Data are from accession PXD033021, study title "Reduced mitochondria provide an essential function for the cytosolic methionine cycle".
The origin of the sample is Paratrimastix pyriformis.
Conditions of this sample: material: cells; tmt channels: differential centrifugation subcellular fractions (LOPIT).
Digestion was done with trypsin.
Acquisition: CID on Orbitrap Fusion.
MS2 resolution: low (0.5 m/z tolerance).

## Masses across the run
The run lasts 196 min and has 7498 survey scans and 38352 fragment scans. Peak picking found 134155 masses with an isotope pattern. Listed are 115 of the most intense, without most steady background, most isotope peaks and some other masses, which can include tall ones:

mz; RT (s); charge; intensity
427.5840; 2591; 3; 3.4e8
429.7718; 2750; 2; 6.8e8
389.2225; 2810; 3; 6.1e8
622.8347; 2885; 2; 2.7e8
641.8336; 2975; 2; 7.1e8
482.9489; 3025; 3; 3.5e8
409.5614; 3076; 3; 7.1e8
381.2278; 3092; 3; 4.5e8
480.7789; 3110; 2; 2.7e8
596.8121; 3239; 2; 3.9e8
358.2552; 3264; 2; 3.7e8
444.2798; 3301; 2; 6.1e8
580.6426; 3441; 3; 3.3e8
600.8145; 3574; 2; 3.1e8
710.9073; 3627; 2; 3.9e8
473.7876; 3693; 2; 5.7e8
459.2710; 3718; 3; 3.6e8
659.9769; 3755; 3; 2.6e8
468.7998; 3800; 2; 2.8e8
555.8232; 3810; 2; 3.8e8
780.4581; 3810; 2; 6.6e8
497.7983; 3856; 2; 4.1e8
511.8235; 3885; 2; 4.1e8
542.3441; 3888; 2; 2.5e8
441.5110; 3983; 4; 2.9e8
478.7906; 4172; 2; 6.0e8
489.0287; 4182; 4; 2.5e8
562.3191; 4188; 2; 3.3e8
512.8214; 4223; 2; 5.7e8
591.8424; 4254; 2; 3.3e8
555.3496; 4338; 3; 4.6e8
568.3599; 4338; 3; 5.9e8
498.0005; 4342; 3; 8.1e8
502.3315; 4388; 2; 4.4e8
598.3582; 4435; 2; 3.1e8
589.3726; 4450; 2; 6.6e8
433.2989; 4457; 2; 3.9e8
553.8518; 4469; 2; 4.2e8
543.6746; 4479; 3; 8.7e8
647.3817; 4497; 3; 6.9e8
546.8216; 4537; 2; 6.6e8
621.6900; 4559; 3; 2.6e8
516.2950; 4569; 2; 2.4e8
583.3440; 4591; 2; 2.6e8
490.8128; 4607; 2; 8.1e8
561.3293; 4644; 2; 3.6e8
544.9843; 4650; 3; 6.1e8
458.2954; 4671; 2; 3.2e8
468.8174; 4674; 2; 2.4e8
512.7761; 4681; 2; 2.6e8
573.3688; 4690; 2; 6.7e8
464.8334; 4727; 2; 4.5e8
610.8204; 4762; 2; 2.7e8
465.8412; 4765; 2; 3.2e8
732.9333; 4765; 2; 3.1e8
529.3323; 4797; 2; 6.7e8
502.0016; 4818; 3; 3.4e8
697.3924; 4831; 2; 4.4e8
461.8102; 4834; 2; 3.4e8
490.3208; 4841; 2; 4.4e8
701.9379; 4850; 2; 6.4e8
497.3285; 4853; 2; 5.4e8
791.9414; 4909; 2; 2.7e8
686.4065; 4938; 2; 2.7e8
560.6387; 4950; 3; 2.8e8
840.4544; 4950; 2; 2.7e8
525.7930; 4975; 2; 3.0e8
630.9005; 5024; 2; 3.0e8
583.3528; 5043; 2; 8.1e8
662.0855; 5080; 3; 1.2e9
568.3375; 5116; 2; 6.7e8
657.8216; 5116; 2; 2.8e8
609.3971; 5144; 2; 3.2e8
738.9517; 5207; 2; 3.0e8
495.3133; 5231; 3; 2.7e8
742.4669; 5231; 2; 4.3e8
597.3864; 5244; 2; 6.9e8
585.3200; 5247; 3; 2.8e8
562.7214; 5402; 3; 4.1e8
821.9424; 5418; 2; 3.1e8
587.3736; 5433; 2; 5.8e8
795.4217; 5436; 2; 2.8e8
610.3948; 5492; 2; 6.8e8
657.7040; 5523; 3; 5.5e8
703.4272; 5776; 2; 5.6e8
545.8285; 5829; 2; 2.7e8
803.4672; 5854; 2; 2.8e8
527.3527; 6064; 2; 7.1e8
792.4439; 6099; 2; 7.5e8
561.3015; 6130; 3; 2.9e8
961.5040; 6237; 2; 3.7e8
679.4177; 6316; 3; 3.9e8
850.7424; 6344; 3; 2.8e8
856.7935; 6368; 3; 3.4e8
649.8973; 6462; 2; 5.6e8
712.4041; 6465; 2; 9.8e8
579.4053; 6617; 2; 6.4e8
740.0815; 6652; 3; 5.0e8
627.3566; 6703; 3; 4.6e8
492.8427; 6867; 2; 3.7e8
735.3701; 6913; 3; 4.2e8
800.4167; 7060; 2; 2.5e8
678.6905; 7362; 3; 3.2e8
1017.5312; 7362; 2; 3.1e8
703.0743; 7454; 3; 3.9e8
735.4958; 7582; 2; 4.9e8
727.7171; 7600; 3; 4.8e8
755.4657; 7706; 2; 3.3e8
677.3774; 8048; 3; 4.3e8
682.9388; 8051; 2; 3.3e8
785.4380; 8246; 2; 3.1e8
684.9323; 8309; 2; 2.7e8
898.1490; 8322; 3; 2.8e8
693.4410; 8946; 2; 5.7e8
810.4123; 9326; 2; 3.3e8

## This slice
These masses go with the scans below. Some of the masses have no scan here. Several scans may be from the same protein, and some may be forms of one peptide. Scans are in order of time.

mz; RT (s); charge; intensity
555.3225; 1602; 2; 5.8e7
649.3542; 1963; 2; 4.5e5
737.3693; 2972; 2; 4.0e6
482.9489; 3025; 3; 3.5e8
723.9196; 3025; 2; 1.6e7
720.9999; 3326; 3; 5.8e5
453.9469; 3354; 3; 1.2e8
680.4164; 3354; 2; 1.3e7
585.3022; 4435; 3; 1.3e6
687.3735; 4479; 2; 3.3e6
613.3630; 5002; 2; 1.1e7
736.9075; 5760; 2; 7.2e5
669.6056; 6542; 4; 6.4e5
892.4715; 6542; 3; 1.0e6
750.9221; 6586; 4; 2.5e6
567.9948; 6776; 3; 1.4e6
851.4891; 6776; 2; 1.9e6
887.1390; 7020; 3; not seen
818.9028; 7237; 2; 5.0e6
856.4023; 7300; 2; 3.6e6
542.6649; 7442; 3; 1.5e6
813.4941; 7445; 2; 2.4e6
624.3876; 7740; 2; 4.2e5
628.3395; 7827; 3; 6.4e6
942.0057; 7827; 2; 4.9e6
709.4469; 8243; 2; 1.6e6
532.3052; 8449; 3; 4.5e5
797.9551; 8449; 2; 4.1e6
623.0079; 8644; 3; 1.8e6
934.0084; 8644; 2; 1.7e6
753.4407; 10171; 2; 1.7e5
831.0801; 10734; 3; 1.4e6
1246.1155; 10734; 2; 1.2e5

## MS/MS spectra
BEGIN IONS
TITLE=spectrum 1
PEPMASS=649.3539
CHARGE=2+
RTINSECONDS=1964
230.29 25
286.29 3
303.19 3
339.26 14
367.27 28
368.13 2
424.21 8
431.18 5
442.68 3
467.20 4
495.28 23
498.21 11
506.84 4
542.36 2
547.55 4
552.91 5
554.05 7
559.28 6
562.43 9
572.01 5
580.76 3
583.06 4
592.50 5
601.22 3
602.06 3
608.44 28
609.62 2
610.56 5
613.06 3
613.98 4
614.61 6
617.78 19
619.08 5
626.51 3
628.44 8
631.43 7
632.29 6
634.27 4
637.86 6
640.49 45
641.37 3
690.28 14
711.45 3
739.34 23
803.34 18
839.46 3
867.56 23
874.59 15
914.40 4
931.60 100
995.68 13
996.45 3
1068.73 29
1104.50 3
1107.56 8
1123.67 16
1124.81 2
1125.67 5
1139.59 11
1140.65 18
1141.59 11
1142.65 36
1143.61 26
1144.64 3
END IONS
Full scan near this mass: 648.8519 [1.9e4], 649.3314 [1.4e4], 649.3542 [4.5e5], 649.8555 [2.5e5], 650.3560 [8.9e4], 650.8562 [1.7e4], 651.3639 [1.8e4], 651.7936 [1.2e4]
Putative IDs:
  (+229.16)-HGALMQQQR (almost certain)
Peak annotations:
  303.19 y2
  431.18 y3
  559.28 y4
  690.28 y5
  803.34 y6
  874.59 y7
  931.60 y8
  367.27 b1
  424.21 b2
  495.28 b3
  608.44 b4
  739.34 b5
  867.56 b6
  995.68 b7
  1123.67 b8
  562.43 b8^2
  286.29 y2-NH3
  542.36 y4-NH3
  339.26 a1
  711.45 a5
  640.49 prec-H2O^2
  368.13 b1 isotope
  609.62 b4 isotope
  1124.81 b8 isotope

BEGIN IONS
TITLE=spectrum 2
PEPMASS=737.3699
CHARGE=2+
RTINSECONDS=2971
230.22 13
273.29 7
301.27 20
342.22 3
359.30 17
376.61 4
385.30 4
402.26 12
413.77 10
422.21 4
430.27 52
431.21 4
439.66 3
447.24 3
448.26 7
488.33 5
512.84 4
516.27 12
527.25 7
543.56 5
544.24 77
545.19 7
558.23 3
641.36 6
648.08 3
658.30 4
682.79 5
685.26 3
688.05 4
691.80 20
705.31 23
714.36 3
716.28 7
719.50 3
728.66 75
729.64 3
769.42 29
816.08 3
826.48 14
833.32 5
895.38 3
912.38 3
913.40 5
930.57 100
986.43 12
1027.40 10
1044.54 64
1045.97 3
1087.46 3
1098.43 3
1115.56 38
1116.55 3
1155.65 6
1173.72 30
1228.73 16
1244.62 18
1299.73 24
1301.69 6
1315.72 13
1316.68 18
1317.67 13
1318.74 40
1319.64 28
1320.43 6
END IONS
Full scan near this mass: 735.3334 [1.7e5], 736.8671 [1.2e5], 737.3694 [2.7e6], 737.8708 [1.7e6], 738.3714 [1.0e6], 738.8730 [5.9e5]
Putative IDs:
  (+229.16)-AENPQGC(+57.02)ELAR (almost certain)
Peak annotations:
  359.30 y3
  488.33 y4
  705.31 y6
  930.57 y8
  1044.54 y9
  1173.72 y10
  301.27 b1
  430.27 b2
  544.24 b3
  641.36 b4
  769.42 b5
  826.48 b6
  986.43 b7
  1115.56 b8
  1228.73 b9
  1299.73 b10
  342.22 y3-NH3
  913.40 y8-NH3
  1155.65 y10-H2O
  527.25 b3-NH3
  273.29 a1
  402.26 a2
  516.27 a3
  728.66 prec-H2O^2
  431.21 b2 isotope
  545.19 b3 isotope
  1116.55 b8 isotope

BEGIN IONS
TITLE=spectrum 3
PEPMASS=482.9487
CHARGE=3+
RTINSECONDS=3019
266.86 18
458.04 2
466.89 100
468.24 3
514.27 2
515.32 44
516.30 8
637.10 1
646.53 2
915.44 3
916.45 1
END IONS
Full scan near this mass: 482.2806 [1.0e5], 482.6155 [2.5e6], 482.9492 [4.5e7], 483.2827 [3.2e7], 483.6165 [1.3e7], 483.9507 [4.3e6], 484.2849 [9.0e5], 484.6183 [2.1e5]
Putative IDs:
  (+229.16)-GIDPSTDK(+229.16)R (highly likely)
Peak annotations:
  266.86 y2^2
  466.89 y6^2
  515.32 b3
  915.44 b7
  516.30 b3 isotope
  916.45 b7 isotope

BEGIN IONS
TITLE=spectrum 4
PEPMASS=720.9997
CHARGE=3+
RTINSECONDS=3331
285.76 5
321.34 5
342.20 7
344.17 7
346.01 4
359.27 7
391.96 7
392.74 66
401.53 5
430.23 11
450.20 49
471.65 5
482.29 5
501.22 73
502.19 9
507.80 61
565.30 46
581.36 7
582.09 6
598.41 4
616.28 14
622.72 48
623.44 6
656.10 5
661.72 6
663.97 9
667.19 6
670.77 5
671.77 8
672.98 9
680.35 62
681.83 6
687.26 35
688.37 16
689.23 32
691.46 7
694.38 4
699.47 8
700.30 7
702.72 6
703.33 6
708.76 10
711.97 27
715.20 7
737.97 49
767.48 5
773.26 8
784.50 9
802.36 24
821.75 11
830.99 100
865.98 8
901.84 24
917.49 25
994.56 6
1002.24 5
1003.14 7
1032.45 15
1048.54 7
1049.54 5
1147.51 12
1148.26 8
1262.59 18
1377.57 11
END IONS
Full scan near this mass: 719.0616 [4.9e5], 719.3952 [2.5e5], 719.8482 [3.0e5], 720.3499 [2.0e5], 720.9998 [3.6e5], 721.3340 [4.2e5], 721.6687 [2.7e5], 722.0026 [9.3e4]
Putative IDs:
  (+229.16)-RIVADDDDDDDADAAPSR (almost certain)
Peak annotations:
  359.27 y3
  430.23 y4
  501.22 y5
  616.28 y6
  687.26 y7
  344.17 y7^2
  802.36 y8
  917.49 y9
  1032.45 y10
  1147.51 y11
  1262.59 y12
  1377.57 y13
  689.23 y13^2
  598.41 b3
  784.50 b5
  392.74 b5^2
  507.80 b7^2
  622.72 b9^2
  680.35 b10^2
  737.97 b11^2
  830.99 b13^2
  901.84 b15^2
  342.20 y3-NH3
  482.29 b2-NH3
  581.36 b3-NH3
  767.48 b5-NH3
  821.75 b13-H2O^2
  450.20 b6^2 or y9-H2O^2
  565.30 b8^2 or y11-H2O^2
  671.77 b10-NH3^2 or b10-H2O^2
  773.26 b12^2 or y15-H2O^2
  715.20 prec-H2O^3
  502.19 y5 isotope
  688.37 y7 isotope

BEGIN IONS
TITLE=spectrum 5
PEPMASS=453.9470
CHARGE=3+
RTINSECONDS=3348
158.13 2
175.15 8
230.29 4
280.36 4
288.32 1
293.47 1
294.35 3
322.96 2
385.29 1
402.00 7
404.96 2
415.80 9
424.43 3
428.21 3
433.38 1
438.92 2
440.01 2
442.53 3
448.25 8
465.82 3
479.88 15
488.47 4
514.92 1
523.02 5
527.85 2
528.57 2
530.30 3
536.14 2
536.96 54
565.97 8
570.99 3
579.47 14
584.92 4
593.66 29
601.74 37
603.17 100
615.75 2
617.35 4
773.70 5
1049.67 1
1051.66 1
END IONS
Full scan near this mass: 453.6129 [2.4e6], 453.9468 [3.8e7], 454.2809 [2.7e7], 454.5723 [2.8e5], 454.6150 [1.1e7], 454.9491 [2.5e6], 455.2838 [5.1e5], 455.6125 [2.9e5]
Putative IDs:
  (+229.16)-K(+229.16)GWQNIR (almost certain)
Peak annotations:
  175.15 y1
  530.30 y4
  294.35 b1^2
  322.96 b2^2
  415.80 b3^2
  479.88 b4^2
  536.96 b5^2
  593.66 b6^2
  448.25 prec-H2O^3

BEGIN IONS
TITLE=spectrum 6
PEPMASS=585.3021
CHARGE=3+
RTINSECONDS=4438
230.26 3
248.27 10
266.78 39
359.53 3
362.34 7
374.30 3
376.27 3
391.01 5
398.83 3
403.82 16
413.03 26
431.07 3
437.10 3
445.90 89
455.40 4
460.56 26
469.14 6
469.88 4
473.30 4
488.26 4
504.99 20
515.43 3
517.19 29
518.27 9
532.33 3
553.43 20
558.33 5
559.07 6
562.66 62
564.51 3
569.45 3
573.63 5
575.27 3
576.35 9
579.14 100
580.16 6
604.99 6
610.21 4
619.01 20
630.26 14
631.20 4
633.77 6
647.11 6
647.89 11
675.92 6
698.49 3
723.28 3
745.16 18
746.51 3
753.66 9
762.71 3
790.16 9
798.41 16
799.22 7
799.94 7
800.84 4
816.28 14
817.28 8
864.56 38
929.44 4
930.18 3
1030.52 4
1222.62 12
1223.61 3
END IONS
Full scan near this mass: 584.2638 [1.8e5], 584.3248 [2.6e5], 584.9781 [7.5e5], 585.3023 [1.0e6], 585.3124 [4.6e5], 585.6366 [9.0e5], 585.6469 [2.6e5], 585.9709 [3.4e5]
Putative IDs: none found

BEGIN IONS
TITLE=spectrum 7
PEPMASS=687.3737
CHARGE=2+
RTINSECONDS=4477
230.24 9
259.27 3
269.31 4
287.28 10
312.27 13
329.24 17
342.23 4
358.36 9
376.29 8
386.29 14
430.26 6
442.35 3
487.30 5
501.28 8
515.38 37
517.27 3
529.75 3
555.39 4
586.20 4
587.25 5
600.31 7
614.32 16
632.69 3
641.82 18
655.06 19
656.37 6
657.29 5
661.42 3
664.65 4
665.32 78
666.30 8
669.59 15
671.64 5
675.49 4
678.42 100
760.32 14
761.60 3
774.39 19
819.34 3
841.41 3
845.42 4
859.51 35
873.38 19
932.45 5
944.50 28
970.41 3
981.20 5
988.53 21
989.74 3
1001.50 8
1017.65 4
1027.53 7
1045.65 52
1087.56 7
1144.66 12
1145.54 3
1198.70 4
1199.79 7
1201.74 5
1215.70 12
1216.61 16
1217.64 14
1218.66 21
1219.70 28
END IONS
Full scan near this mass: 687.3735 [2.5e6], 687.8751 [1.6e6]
Putative IDs:
  (+229.16)-GVEVC(+57.02)VATPGR (almost certain)
Peak annotations:
  329.24 y3
  430.26 y4
  501.28 y5
  600.31 y6
  760.32 y7
  859.51 y8
  988.53 y9
  1087.56 y10
  287.28 b1
  386.29 b2
  515.38 b3
  614.32 b4
  774.39 b5
  873.38 b6
  944.50 b7
  1045.65 b8
  1199.79 b10
  312.27 y3-NH3
  841.41 y8-H2O
  1027.53 b8-H2O
  259.27 a1
  358.36 a2
  487.30 a3
  1017.65 a8
  678.42 prec-H2O^2

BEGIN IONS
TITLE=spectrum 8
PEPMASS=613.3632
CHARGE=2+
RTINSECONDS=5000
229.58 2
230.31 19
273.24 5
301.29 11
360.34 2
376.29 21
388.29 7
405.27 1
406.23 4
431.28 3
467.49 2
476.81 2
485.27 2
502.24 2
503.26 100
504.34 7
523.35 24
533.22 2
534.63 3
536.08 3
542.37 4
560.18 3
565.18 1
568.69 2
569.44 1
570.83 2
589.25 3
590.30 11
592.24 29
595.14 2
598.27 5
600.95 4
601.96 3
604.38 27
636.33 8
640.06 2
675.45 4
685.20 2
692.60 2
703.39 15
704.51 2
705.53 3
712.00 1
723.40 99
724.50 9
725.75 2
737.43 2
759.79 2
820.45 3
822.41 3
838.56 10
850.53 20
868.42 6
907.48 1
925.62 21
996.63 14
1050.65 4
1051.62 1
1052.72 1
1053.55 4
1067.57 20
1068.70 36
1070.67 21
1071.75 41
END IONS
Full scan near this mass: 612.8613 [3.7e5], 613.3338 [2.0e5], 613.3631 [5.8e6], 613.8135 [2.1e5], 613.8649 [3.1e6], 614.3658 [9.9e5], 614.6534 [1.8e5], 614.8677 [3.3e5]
Putative IDs:
  (+229.16)-ASDSLFK(+229.16) (almost certain)
Peak annotations:
  376.29 y1
  523.35 y2
  636.33 y3
  723.40 y4
  838.56 y5
  925.62 y6
  301.29 b1
  388.29 b2
  503.26 b3
  590.30 b4
  703.39 b5
  850.53 b6
  705.53 y4-H2O
  820.45 y5-H2O
  273.24 a1
  360.34 a2
  675.45 a5
  822.41 a6
  604.38 prec-H2O^2
  504.34 b3 isotope
  704.51 b5 isotope
  724.50 y4 isotope

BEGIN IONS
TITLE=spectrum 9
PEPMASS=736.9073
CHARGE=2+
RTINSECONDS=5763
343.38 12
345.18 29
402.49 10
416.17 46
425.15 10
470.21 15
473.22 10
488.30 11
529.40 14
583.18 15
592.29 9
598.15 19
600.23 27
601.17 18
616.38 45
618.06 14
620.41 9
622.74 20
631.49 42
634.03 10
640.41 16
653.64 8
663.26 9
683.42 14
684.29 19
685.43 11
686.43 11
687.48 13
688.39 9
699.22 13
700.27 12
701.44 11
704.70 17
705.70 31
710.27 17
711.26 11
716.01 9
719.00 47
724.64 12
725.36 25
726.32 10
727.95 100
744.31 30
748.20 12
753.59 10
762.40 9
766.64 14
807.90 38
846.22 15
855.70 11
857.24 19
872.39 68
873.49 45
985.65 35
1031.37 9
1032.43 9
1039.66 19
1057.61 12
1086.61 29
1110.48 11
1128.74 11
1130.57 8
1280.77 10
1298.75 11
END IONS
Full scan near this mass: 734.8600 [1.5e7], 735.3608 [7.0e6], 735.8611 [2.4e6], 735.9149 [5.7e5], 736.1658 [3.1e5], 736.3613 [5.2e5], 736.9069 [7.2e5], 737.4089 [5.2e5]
Putative IDs:
  IDSATLQQSIAGIR (almost certain)
Peak annotations:
  345.18 y3
  416.17 y4
  529.40 y5
  616.38 y6
  744.31 y7
  872.39 y8
  985.65 y9
  1086.61 y10
  622.74 y12^2
  488.30 b5
  857.24 b8
  1057.61 b10
  1298.75 b13
  470.21 b5-H2O
  583.18 b6-H2O
  1110.48 b11-H2O
  727.95 prec-H2O^2
  873.49 y8 isotope

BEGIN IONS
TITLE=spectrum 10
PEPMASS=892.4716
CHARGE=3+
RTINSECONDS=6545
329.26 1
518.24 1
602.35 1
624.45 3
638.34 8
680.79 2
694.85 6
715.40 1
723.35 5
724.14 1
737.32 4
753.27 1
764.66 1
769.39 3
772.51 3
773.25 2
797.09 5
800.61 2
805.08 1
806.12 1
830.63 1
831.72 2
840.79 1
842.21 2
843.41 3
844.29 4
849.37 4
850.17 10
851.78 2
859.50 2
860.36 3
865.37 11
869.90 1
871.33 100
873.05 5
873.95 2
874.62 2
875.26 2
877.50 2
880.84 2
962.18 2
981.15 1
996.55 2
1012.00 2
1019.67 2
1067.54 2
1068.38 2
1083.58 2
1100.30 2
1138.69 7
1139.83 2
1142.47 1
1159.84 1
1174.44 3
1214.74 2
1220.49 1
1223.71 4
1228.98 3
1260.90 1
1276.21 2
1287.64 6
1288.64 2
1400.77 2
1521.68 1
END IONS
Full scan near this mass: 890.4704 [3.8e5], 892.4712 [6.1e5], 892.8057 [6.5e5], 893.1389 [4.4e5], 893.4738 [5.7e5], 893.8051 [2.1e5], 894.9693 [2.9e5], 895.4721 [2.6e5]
Putative IDs:
  (+229.16)-VLC(+57.02)LGVPVAHLGM(+15.99)SNEEM(+15.99)TK(+229.16) (almost certain)
Peak annotations:
  624.45 y3
  1083.58 y7
  1287.64 y9
  769.39 y11^2
  772.51 b5
  871.33 b6
  1138.69 b9
  638.34 b10^2
  694.85 b11^2
  723.35 b12^2
  797.09 b13^2
  962.18 b16^2
  1100.30 b18^2
  865.37 y5-NH3
  1139.83 b9 isotope
  1288.64 y9 isotope

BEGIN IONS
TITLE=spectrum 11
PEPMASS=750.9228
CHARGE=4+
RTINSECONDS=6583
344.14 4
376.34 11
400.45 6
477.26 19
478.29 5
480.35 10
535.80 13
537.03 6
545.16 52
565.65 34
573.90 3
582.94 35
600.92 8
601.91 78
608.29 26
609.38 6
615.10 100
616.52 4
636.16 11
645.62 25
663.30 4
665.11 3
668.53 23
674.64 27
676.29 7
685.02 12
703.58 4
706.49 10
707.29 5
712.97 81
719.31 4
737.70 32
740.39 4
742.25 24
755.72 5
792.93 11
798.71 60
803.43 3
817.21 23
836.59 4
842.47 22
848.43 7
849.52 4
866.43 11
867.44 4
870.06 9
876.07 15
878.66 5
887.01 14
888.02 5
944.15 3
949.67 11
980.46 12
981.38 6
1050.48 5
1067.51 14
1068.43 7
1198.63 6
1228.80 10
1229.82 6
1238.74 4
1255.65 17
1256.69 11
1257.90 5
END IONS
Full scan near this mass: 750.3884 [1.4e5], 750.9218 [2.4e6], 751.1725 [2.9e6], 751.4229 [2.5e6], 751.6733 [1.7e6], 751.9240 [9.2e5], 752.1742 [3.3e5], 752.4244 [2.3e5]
Putative IDs:
  (+229.16)-K(+229.16)VLC(+57.02)LGVPVAHLGMSNEEMTK(+229.16) (almost certain)
Peak annotations:
  376.34 y1
  477.26 y2
  608.29 y3
  737.70 y4
  866.43 y5
  980.46 y6
  1067.51 y7
  1255.65 y9
  685.02 y10^2
  887.01 y14^2
  400.45 b3^2
  480.35 b4^2
  565.65 b6^2
  1228.80 b7
  615.10 b7^2
  712.97 b9^2
  817.21 b11^2
  545.16 b11^3
  582.94 b12^3
  601.91 b13^3
  645.62 b14^3
  674.64 b15^3
  798.71 b18^3
  842.47 b19^3
  876.07 b20^3
  719.31 y4-H2O
  848.43 y5-H2O
  1050.48 y7-NH3
  668.53 b2-H2O
  478.29 y2 isotope
  609.38 y3 isotope
  849.52 y5-H2O isotope
  867.44 y5 isotope
  981.38 y6 isotope
  1068.43 y7 isotope
  1229.82 b7 isotope
  1256.69 y9 isotope

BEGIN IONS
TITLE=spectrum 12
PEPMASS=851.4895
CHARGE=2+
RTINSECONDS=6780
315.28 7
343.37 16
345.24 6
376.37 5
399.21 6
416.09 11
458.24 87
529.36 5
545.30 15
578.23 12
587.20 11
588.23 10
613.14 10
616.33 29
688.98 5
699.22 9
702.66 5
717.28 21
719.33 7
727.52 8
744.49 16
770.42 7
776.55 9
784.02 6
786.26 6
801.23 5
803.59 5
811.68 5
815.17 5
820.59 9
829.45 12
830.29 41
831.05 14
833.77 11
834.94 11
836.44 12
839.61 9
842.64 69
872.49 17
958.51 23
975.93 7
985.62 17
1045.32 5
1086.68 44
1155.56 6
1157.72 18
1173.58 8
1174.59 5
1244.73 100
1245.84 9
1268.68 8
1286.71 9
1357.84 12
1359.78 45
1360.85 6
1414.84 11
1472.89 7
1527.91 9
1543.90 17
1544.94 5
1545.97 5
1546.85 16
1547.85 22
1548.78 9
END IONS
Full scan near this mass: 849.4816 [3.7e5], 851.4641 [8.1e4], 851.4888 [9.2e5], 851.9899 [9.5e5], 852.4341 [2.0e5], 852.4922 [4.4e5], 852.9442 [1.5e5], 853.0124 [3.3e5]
Compared with scan 9, the neutral mass is about 229.16 Da heavier. Shared peaks include that scan's y3, y4, y5, y7, y8, y9 and y10. Shifted by that mass: that scan's b5 to 717.28, b10 to 1286.71, b13 to 1527.91.
Putative IDs:
  (+229.16)-IDSATLQQSIAGIR (almost certain)
Peak annotations:
  345.24 y3
  416.09 y4
  529.36 y5
  744.49 y7
  872.49 y8
  985.62 y9
  1086.68 y10
  1157.72 y11
  1244.73 y12
  1359.78 y13
  343.37 b1
  458.24 b2
  545.30 b3
  717.28 b5
  830.29 b6
  958.51 b7
  1173.58 b9
  1286.71 b10
  1357.84 b11
  1414.84 b12
  1527.91 b13
  399.21 y4-NH3
  727.52 y7-NH3
  1155.56 b9-H2O
  1268.68 b10-H2O
  315.28 a1
  616.33 y6 or b4
  842.64 prec-H2O^2
  1174.59 b9 isotope
  1245.84 y12 isotope
  1360.85 y13 isotope

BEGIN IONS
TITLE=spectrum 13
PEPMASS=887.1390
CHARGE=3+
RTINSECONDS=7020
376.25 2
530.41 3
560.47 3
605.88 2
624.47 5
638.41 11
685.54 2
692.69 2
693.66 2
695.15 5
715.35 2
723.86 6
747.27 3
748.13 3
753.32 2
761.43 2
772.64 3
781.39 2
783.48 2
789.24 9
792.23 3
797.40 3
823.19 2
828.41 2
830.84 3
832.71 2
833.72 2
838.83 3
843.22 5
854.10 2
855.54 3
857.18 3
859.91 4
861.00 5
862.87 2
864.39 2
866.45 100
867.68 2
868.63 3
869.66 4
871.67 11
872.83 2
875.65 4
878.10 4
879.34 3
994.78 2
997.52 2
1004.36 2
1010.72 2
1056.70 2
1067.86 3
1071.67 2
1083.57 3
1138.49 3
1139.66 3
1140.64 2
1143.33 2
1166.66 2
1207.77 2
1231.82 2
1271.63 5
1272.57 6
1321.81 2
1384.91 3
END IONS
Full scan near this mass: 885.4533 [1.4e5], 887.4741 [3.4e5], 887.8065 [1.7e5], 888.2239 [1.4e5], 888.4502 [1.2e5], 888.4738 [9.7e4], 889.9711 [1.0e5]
Relative to scan 10, the neutral mass is about 16.00 Da lighter. Recurring here: that scan's b5, b6, b10^2, b11^2, y3 and y7. Shifted by that mass, divided by the ion's charge: scan 10's b13^2 to 789.24, y9 to 1271.63, y11^2 to 761.43.
Putative IDs:
  (+229.16)-VLC(+57.02)LGVPVAHLGMSNEEM(+15.99)TK(+229.16) (almost certain)
Peak annotations:
  624.47 y3
  1083.57 y7
  1271.63 y9
  761.43 y11^2
  772.64 b5
  871.67 b6
  1067.86 b8
  638.41 b10^2
  695.15 b11^2
  789.24 b13^2
  872.83 b6 isotope

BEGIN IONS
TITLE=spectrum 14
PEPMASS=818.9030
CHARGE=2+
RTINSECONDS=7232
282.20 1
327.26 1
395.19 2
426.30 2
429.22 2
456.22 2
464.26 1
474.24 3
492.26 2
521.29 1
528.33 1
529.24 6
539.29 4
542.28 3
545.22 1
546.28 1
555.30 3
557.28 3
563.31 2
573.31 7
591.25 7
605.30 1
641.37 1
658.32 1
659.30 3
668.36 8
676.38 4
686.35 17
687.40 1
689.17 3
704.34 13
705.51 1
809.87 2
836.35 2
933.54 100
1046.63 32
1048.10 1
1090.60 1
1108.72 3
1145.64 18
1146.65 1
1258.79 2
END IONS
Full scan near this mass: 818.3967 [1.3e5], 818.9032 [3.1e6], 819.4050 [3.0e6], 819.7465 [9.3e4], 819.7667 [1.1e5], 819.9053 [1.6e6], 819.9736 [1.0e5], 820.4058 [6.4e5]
Putative IDs:
  FSGSIVLPFC(+57.02)PC(+57.02)PR (almost certain)
Peak annotations:
  529.24 y4
  689.17 y5
  933.54 y7
  1046.63 y8
  1145.64 y9
  492.26 b5
  591.25 b6
  704.34 b7
  1108.72 b10
  474.24 b5-H2O
  686.35 b7-H2O
  563.31 a6
  676.38 a7
  809.87 prec-H2O^2
  687.40 b7-H2O isotope
  705.51 b7 isotope
  1146.65 y9 isotope

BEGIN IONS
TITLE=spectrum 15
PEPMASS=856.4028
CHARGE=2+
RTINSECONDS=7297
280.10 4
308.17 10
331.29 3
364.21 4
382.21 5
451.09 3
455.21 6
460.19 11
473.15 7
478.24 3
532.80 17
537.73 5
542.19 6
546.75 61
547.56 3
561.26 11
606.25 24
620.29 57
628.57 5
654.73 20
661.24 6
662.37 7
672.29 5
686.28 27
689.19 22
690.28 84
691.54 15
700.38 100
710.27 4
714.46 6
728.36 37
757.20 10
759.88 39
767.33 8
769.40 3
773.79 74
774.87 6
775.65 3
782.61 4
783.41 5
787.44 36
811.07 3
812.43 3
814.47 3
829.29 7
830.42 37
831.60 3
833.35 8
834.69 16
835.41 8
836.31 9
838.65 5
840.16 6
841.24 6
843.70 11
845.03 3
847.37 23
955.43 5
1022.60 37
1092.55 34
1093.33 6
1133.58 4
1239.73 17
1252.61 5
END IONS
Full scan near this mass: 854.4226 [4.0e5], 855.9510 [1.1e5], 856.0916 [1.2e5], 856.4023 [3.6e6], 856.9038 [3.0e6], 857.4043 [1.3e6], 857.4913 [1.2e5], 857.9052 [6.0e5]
Putative IDs:
  (+229.16)-TETEPAPHFC(+57.02)FF (almost certain)
Peak annotations:
  473.15 y3
  620.29 y4
  757.20 y5
  1022.60 y8
  1252.61 y10
  331.29 b1
  460.19 b2
  561.26 b3
  690.28 b4
  787.44 b5
  955.43 b7
  1092.55 b8
  546.75 b8^2
  1239.73 b9
  700.38 b10^2
  773.79 b11^2
  455.21 y3-H2O
  836.31 y6-H2O
  1133.58 y9-H2O
  672.29 b4-H2O
  769.40 b5-H2O
  662.37 a4
  691.54 y11^2 or b10-H2O^2
  847.37 prec-H2O^2

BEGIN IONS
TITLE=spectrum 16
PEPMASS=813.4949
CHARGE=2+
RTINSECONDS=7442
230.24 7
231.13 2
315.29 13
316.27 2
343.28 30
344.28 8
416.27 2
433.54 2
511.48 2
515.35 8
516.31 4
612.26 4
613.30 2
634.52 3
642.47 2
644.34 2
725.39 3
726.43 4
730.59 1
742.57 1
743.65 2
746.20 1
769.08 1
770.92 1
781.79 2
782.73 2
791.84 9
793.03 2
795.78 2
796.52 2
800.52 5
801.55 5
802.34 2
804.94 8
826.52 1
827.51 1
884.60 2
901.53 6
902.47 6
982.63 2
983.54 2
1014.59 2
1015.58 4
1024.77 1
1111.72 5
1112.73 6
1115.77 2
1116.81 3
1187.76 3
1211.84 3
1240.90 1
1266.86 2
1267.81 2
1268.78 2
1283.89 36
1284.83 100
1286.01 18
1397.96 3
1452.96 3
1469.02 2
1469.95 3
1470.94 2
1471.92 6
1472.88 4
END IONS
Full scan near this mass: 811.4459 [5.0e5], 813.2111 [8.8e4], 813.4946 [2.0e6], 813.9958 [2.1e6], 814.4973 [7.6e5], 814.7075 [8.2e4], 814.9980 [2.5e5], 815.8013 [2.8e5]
Putative IDs:
  (+229.16)-LPATLTGVEVGLAR (almost certain)
Peak annotations:
  416.27 y4
  515.35 y5
  644.34 y6
  800.52 y8
  901.53 y9
  1014.59 y10
  1283.89 y13
  642.47 y13^2
  343.28 b1
  826.52 b6
  982.63 b8
  1111.72 b9
  726.43 y7-NH3
  884.60 y9-NH3
  315.29 a1

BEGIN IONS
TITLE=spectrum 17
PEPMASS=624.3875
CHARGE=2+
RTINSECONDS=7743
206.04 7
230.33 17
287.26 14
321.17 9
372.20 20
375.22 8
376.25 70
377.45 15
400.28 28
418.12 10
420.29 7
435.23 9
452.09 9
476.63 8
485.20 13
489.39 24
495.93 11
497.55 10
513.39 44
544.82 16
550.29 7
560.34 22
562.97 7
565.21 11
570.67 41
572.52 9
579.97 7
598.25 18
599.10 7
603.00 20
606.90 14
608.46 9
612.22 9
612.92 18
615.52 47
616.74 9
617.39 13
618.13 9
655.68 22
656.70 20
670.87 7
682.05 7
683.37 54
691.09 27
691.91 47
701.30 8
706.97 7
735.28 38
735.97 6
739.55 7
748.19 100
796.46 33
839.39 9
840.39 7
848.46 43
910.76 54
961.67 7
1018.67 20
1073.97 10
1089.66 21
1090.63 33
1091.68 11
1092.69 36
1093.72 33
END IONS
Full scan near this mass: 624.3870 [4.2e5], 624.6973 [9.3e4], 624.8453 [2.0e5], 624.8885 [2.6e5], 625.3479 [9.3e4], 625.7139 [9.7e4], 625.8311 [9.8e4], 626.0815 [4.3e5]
Putative IDs:
  (+229.16)-GLLGLLNYR (almost certain)
Peak annotations:
  452.09 y3
  565.21 y4
  735.28 y6
  848.46 y7
  961.67 y8
  287.26 b1
  400.28 b2
  513.39 b3
  683.37 b5
  796.46 b6
  910.76 b7
  321.17 y2-NH3
  435.23 y3-NH3
  372.20 a2
  485.20 a3
  615.52 prec-H2O^2

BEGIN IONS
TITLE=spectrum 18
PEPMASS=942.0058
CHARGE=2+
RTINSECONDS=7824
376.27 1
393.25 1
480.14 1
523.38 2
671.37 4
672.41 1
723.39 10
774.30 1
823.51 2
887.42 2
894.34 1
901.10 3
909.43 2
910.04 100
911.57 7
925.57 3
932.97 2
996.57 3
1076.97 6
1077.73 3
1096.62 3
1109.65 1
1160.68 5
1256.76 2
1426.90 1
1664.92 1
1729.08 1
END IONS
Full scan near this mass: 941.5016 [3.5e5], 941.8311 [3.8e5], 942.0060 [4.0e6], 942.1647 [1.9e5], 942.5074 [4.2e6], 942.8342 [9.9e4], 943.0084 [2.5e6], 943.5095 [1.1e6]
Compared with scan 8, this peptide measures about 657.29 Da heavier. Shared peaks include that scan's y1, y2, y4 and y6. Shifted by that mass: that scan's b3 to 1160.68 (b8 here).
Putative IDs:
  (+229.16)-YSM(+15.99)FLASDSLFK(+229.16) (almost certain)
Peak annotations:
  376.27 y1
  523.38 y2
  723.39 y4
  925.57 y6
  996.57 y7
  393.25 b1
  887.42 b5
  1160.68 b8
  932.97 prec-H2O^2

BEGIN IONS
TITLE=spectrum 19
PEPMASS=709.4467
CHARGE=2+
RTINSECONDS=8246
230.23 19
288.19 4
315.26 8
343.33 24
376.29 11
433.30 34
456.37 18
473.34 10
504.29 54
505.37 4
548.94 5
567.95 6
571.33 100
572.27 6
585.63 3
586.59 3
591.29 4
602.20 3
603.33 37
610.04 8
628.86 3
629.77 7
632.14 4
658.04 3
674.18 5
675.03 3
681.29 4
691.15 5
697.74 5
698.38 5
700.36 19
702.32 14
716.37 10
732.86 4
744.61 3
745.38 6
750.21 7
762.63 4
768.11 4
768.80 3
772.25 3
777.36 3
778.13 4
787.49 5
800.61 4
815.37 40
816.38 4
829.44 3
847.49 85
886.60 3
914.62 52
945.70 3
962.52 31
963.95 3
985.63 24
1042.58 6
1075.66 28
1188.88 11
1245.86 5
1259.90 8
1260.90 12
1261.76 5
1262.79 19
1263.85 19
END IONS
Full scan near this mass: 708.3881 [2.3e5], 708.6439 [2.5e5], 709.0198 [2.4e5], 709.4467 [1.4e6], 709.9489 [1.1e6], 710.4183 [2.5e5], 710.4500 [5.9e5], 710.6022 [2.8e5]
Putative IDs:
  (+229.16)-LIDMLVAGK(+229.16) (almost certain)
Peak annotations:
  376.29 y1
  433.30 y2
  504.29 y3
  603.33 y4
  716.37 y5
  847.49 y6
  962.52 y7
  1075.66 y8
  343.33 b1
  456.37 b2
  571.33 b3
  702.32 b4
  815.37 b5
  914.62 b6
  985.63 b7
  1042.58 b8
  829.44 y6-H2O
  315.26 a1
  787.49 a5
  886.60 a6
  700.36 prec-H2O^2
  505.37 y3 isotope
  572.27 b3 isotope
  816.38 b5 isotope

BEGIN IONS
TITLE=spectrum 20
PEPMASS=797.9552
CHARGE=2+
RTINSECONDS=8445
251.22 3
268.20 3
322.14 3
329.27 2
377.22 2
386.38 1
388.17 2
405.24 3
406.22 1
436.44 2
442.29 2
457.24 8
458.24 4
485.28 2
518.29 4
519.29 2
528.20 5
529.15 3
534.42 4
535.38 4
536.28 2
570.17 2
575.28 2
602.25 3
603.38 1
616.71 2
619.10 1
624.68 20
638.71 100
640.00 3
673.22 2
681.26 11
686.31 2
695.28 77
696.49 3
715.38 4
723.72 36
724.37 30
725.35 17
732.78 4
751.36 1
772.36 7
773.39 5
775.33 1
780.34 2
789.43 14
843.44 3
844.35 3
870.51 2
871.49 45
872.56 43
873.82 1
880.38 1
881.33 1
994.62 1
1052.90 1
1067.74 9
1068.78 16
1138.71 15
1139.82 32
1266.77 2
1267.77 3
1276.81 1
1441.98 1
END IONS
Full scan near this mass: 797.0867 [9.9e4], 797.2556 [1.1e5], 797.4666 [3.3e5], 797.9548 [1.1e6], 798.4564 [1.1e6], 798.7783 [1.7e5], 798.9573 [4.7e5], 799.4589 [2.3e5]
Relative to scan 13, the neutral mass is about 1064.50 Da lighter. Recurring here: scan 13's b5, b6, b8, b10^2 and b11^2.
Putative IDs:
  (+229.16)-VLC(+57.02)LGVPVAHLGM (almost certain)
Peak annotations:
  457.24 y4
  528.20 y5
  724.37 y7
  329.27 b1
  442.29 b2
  602.25 b3
  715.38 b4
  772.36 b5
  871.49 b6
  1067.74 b8
  1138.71 b9
  638.71 b10^2
  695.28 b11^2
  723.72 b12^2
  843.44 a6
  725.35 y7 isotope

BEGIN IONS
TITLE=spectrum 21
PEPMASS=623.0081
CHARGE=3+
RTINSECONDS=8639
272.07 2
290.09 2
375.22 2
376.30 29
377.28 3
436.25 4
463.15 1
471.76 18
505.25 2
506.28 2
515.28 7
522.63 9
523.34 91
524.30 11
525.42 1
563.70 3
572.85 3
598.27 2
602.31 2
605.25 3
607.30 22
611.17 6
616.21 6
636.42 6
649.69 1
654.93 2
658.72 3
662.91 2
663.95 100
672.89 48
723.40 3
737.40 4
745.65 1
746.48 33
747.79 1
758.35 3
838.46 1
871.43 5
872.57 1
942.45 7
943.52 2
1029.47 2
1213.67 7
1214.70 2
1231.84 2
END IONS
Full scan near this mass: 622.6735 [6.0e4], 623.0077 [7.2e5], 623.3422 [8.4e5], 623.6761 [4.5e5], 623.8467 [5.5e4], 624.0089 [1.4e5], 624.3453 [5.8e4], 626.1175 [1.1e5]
Relative to scan 18, the neutral mass is about 15.99 Da lighter. The peaks in common include that scan's y1, y2 and y4. Moved by the same mass: that scan's b5 to 871.43.
Putative IDs:
  (+229.16)-YSMFLASDSLFK(+229.16) (almost certain)
Peak annotations:
  376.30 y1
  523.34 y2
  636.42 y3
  723.40 y4
  838.46 y5
  611.17 b3
  758.35 b4
  871.43 b5
  436.25 b5^2
  942.45 b6
  471.76 b6^2
  1029.47 b7
  515.28 b7^2
  572.85 b8^2
  616.21 b9^2
  672.89 b10^2
  746.48 b11^2
  563.70 b8-H2O^2
  607.30 b9-H2O^2
  663.95 b10-H2O^2
  737.40 b11-H2O^2
  377.28 y1 isotope
  524.30 y2 isotope
  872.57 b5 isotope
  943.52 b6 isotope

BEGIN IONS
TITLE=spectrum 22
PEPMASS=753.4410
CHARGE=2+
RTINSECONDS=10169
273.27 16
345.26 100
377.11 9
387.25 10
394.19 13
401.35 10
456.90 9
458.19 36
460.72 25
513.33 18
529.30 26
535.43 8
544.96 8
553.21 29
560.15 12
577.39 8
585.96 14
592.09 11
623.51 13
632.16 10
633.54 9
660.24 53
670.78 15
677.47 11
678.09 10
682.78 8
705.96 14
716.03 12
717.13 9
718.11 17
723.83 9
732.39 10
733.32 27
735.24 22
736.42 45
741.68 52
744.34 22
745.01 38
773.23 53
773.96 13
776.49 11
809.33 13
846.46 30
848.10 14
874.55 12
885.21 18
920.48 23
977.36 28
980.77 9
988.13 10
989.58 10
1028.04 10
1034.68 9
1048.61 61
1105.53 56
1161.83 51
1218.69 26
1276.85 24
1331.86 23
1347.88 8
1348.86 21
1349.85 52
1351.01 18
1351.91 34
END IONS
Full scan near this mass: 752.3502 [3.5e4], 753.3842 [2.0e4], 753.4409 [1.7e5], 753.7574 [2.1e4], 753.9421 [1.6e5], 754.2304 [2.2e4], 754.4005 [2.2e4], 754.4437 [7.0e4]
Putative IDs:
  (+229.16)-DIAMIFNAILR (almost certain)
Peak annotations:
  401.35 y3
  733.32 y6
  846.46 y7
  977.36 y8
  1048.61 y9
  1161.83 y10
  345.26 b1
  458.19 b2
  529.30 b3
  660.24 b4
  773.23 b5
  920.48 b6
  1034.68 b7
  1105.53 b8
  1218.69 b9
  1331.86 b10
  744.34 prec-H2O^2

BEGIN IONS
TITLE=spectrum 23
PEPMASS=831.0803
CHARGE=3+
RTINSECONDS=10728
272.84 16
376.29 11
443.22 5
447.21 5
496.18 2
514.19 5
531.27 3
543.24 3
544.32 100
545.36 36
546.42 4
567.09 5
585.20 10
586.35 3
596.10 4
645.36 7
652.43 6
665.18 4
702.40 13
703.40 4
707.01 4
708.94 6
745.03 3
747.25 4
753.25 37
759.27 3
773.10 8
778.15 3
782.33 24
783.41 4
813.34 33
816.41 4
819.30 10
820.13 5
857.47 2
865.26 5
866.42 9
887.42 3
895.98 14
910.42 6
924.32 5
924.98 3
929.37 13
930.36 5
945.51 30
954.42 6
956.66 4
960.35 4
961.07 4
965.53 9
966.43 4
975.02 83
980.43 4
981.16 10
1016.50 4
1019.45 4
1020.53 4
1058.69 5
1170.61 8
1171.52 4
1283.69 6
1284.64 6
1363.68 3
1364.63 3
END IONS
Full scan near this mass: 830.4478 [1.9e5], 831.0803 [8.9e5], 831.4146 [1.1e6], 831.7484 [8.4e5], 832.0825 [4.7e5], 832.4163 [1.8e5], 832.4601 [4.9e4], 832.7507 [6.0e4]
Putative IDs:
  (+42.01)-SSPEAAC(+57.02)ALQIIEDDFGTPAK(+229.16) (almost certain)
Peak annotations:
  376.29 y1
  447.21 y2
  544.32 y3
  272.84 y3^2
  645.36 y4
  702.40 y5
  782.33 y12^2
  443.22 b4
  514.19 b5
  585.20 b6
  816.41 b8
  929.37 b9
  1170.61 b11
  1283.69 b12
  496.18 b5-H2O
  813.34 b15-H2O^2
  965.53 b18-H2O^2
  545.36 y3 isotope
  586.35 b6 isotope
  703.40 y5 isotope
  930.36 b9 isotope
  1171.52 b11 isotope
  1284.64 b12 isotope

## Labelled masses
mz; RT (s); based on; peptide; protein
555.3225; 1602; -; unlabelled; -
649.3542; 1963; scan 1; (+229.16)-HGALMQQQR; Sister chromatid cohesion protein PDS5 B-B (A0ABQ8UVB2)
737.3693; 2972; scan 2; (+229.16)-AENPQGC(+57.02)ELAR; Sister chromatid cohesion protein PDS5 B-B (A0ABQ8UVB2)
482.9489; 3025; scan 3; (+229.16)-GIDPSTDK(+229.16)R; 60S ribosomal protein L10a (A0ABQ8UKK6)
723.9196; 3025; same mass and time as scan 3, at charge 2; (+229.16)-GIDPSTDK(+229.16)R; 60S ribosomal protein L10a (A0ABQ8UKK6)
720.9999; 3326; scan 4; (+229.16)-RIVADDDDDDDADAAPSR; Sister chromatid cohesion protein PDS5 B-B (A0ABQ8UVB2)
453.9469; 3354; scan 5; (+229.16)-K(+229.16)GWQNIR; 60S ribosomal protein L10a (A0ABQ8UKK6)
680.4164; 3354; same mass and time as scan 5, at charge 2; (+229.16)-K(+229.16)GWQNIR; 60S ribosomal protein L10a (A0ABQ8UKK6)
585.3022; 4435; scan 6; unlabelled; -
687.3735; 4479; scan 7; (+229.16)-GVEVC(+57.02)VATPGR; RNA helicase (A0ABQ8UH38)
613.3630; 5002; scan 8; (+229.16)-ASDSLFK(+229.16); 60S ribosomal protein L10a (A0ABQ8UKK6)
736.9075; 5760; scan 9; IDSATLQQSIAGIR; 60S ribosomal protein L10a (A0ABQ8UKK6)
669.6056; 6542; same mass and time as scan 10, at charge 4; (+229.16)-VLC(+57.02)LGVPVAHLGM(+15.99)SNEEM(+15.99)TK(+229.16); 60S ribosomal protein L10a (A0ABQ8UKK6)
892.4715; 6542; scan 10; (+229.16)-VLC(+57.02)LGVPVAHLGM(+15.99)SNEEM(+15.99)TK(+229.16); 60S ribosomal protein L10a (A0ABQ8UKK6)
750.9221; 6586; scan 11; (+229.16)-K(+229.16)VLC(+57.02)LGVPVAHLGMSNEEMTK(+229.16); 60S ribosomal protein L10a (A0ABQ8UKK6)
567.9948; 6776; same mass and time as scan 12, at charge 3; (+229.16)-IDSATLQQSIAGIR; 60S ribosomal protein L10a (A0ABQ8UKK6)
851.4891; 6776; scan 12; (+229.16)-IDSATLQQSIAGIR; 60S ribosomal protein L10a (A0ABQ8UKK6)
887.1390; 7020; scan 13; (+229.16)-VLC(+57.02)LGVPVAHLGMSNEEM(+15.99)TK(+229.16); 60S ribosomal protein L10a (A0ABQ8UKK6)
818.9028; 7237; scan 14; FSGSIVLPFC(+57.02)PC(+57.02)PR; 60S ribosomal protein L10a (A0ABQ8UKK6)
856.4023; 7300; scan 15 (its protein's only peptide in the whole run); (+229.16)-TETEPAPHFC(+57.02)FF; pyruvate, phosphate dikinase (A0ABQ8UCJ7) (rests on one peptide)
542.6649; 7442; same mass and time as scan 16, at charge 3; (+229.16)-LPATLTGVEVGLAR; Sister chromatid cohesion protein PDS5 B-B (A0ABQ8UVB2)
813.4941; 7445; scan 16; (+229.16)-LPATLTGVEVGLAR; Sister chromatid cohesion protein PDS5 B-B (A0ABQ8UVB2)
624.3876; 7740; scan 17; (+229.16)-GLLGLLNYR; Sister chromatid cohesion protein PDS5 B-B (A0ABQ8UVB2)
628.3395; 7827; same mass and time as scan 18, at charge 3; (+229.16)-YSM(+15.99)FLASDSLFK(+229.16); 60S ribosomal protein L10a (A0ABQ8UKK6)
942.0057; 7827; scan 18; (+229.16)-YSM(+15.99)FLASDSLFK(+229.16); 60S ribosomal protein L10a (A0ABQ8UKK6)
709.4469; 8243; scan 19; (+229.16)-LIDMLVAGK(+229.16); RNA helicase (A0ABQ8UH38)
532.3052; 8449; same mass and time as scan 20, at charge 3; (+229.16)-VLC(+57.02)LGVPVAHLGM; 60S ribosomal protein L10a (A0ABQ8UKK6)
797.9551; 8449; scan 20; (+229.16)-VLC(+57.02)LGVPVAHLGM; 60S ribosomal protein L10a (A0ABQ8UKK6)
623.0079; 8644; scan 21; (+229.16)-YSMFLASDSLFK(+229.16); 60S ribosomal protein L10a (A0ABQ8UKK6)
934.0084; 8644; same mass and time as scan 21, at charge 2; (+229.16)-YSMFLASDSLFK(+229.16); 60S ribosomal protein L10a (A0ABQ8UKK6)
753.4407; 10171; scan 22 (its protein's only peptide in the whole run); (+229.16)-DIAMIFNAILR; Calcium-binding protein 39 (A0ABQ8UNK6) (rests on one peptide)
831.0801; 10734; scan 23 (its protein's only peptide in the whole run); (+42.01)-SSPEAAC(+57.02)ALQIIEDDFGTPAK(+229.16); DNA-directed RNA polymerase III subunit RPC3 (A0ABQ8URR7) (rests on one peptide)
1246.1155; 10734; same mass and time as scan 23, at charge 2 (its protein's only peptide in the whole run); (+42.01)-SSPEAAC(+57.02)ALQIIEDDFGTPAK(+229.16); DNA-directed RNA polymerase III subunit RPC3 (A0ABQ8URR7) (rests on one peptide)

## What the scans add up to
- Scans 1, 2, 4, 16 and 17: 5 peptides of Sister chromatid cohesion protein PDS5 B-B (PAPYR_274, A0ABQ8UVB2). These scans cover residues 237-247, 465-478, 1103-1111, 1390-1398 and 1869-1886 of its 1947 residues.
- Scans 3, 5, 8, 9, 10, 11, 12, 13, 14, 18, 20 and 21: 9 peptides of 60S ribosomal protein L10a (PAPYR_5675, A0ABQ8UKK6). These scans cover residues 4-17, 39-61, 111-122, 165-185 and 200-206 of its 221 residues.
- Scans 7 and 19: 2 peptides of RNA helicase (PAPYR_6959, A0ABQ8UH38). These scans cover residues 517-536 of its 838 residues.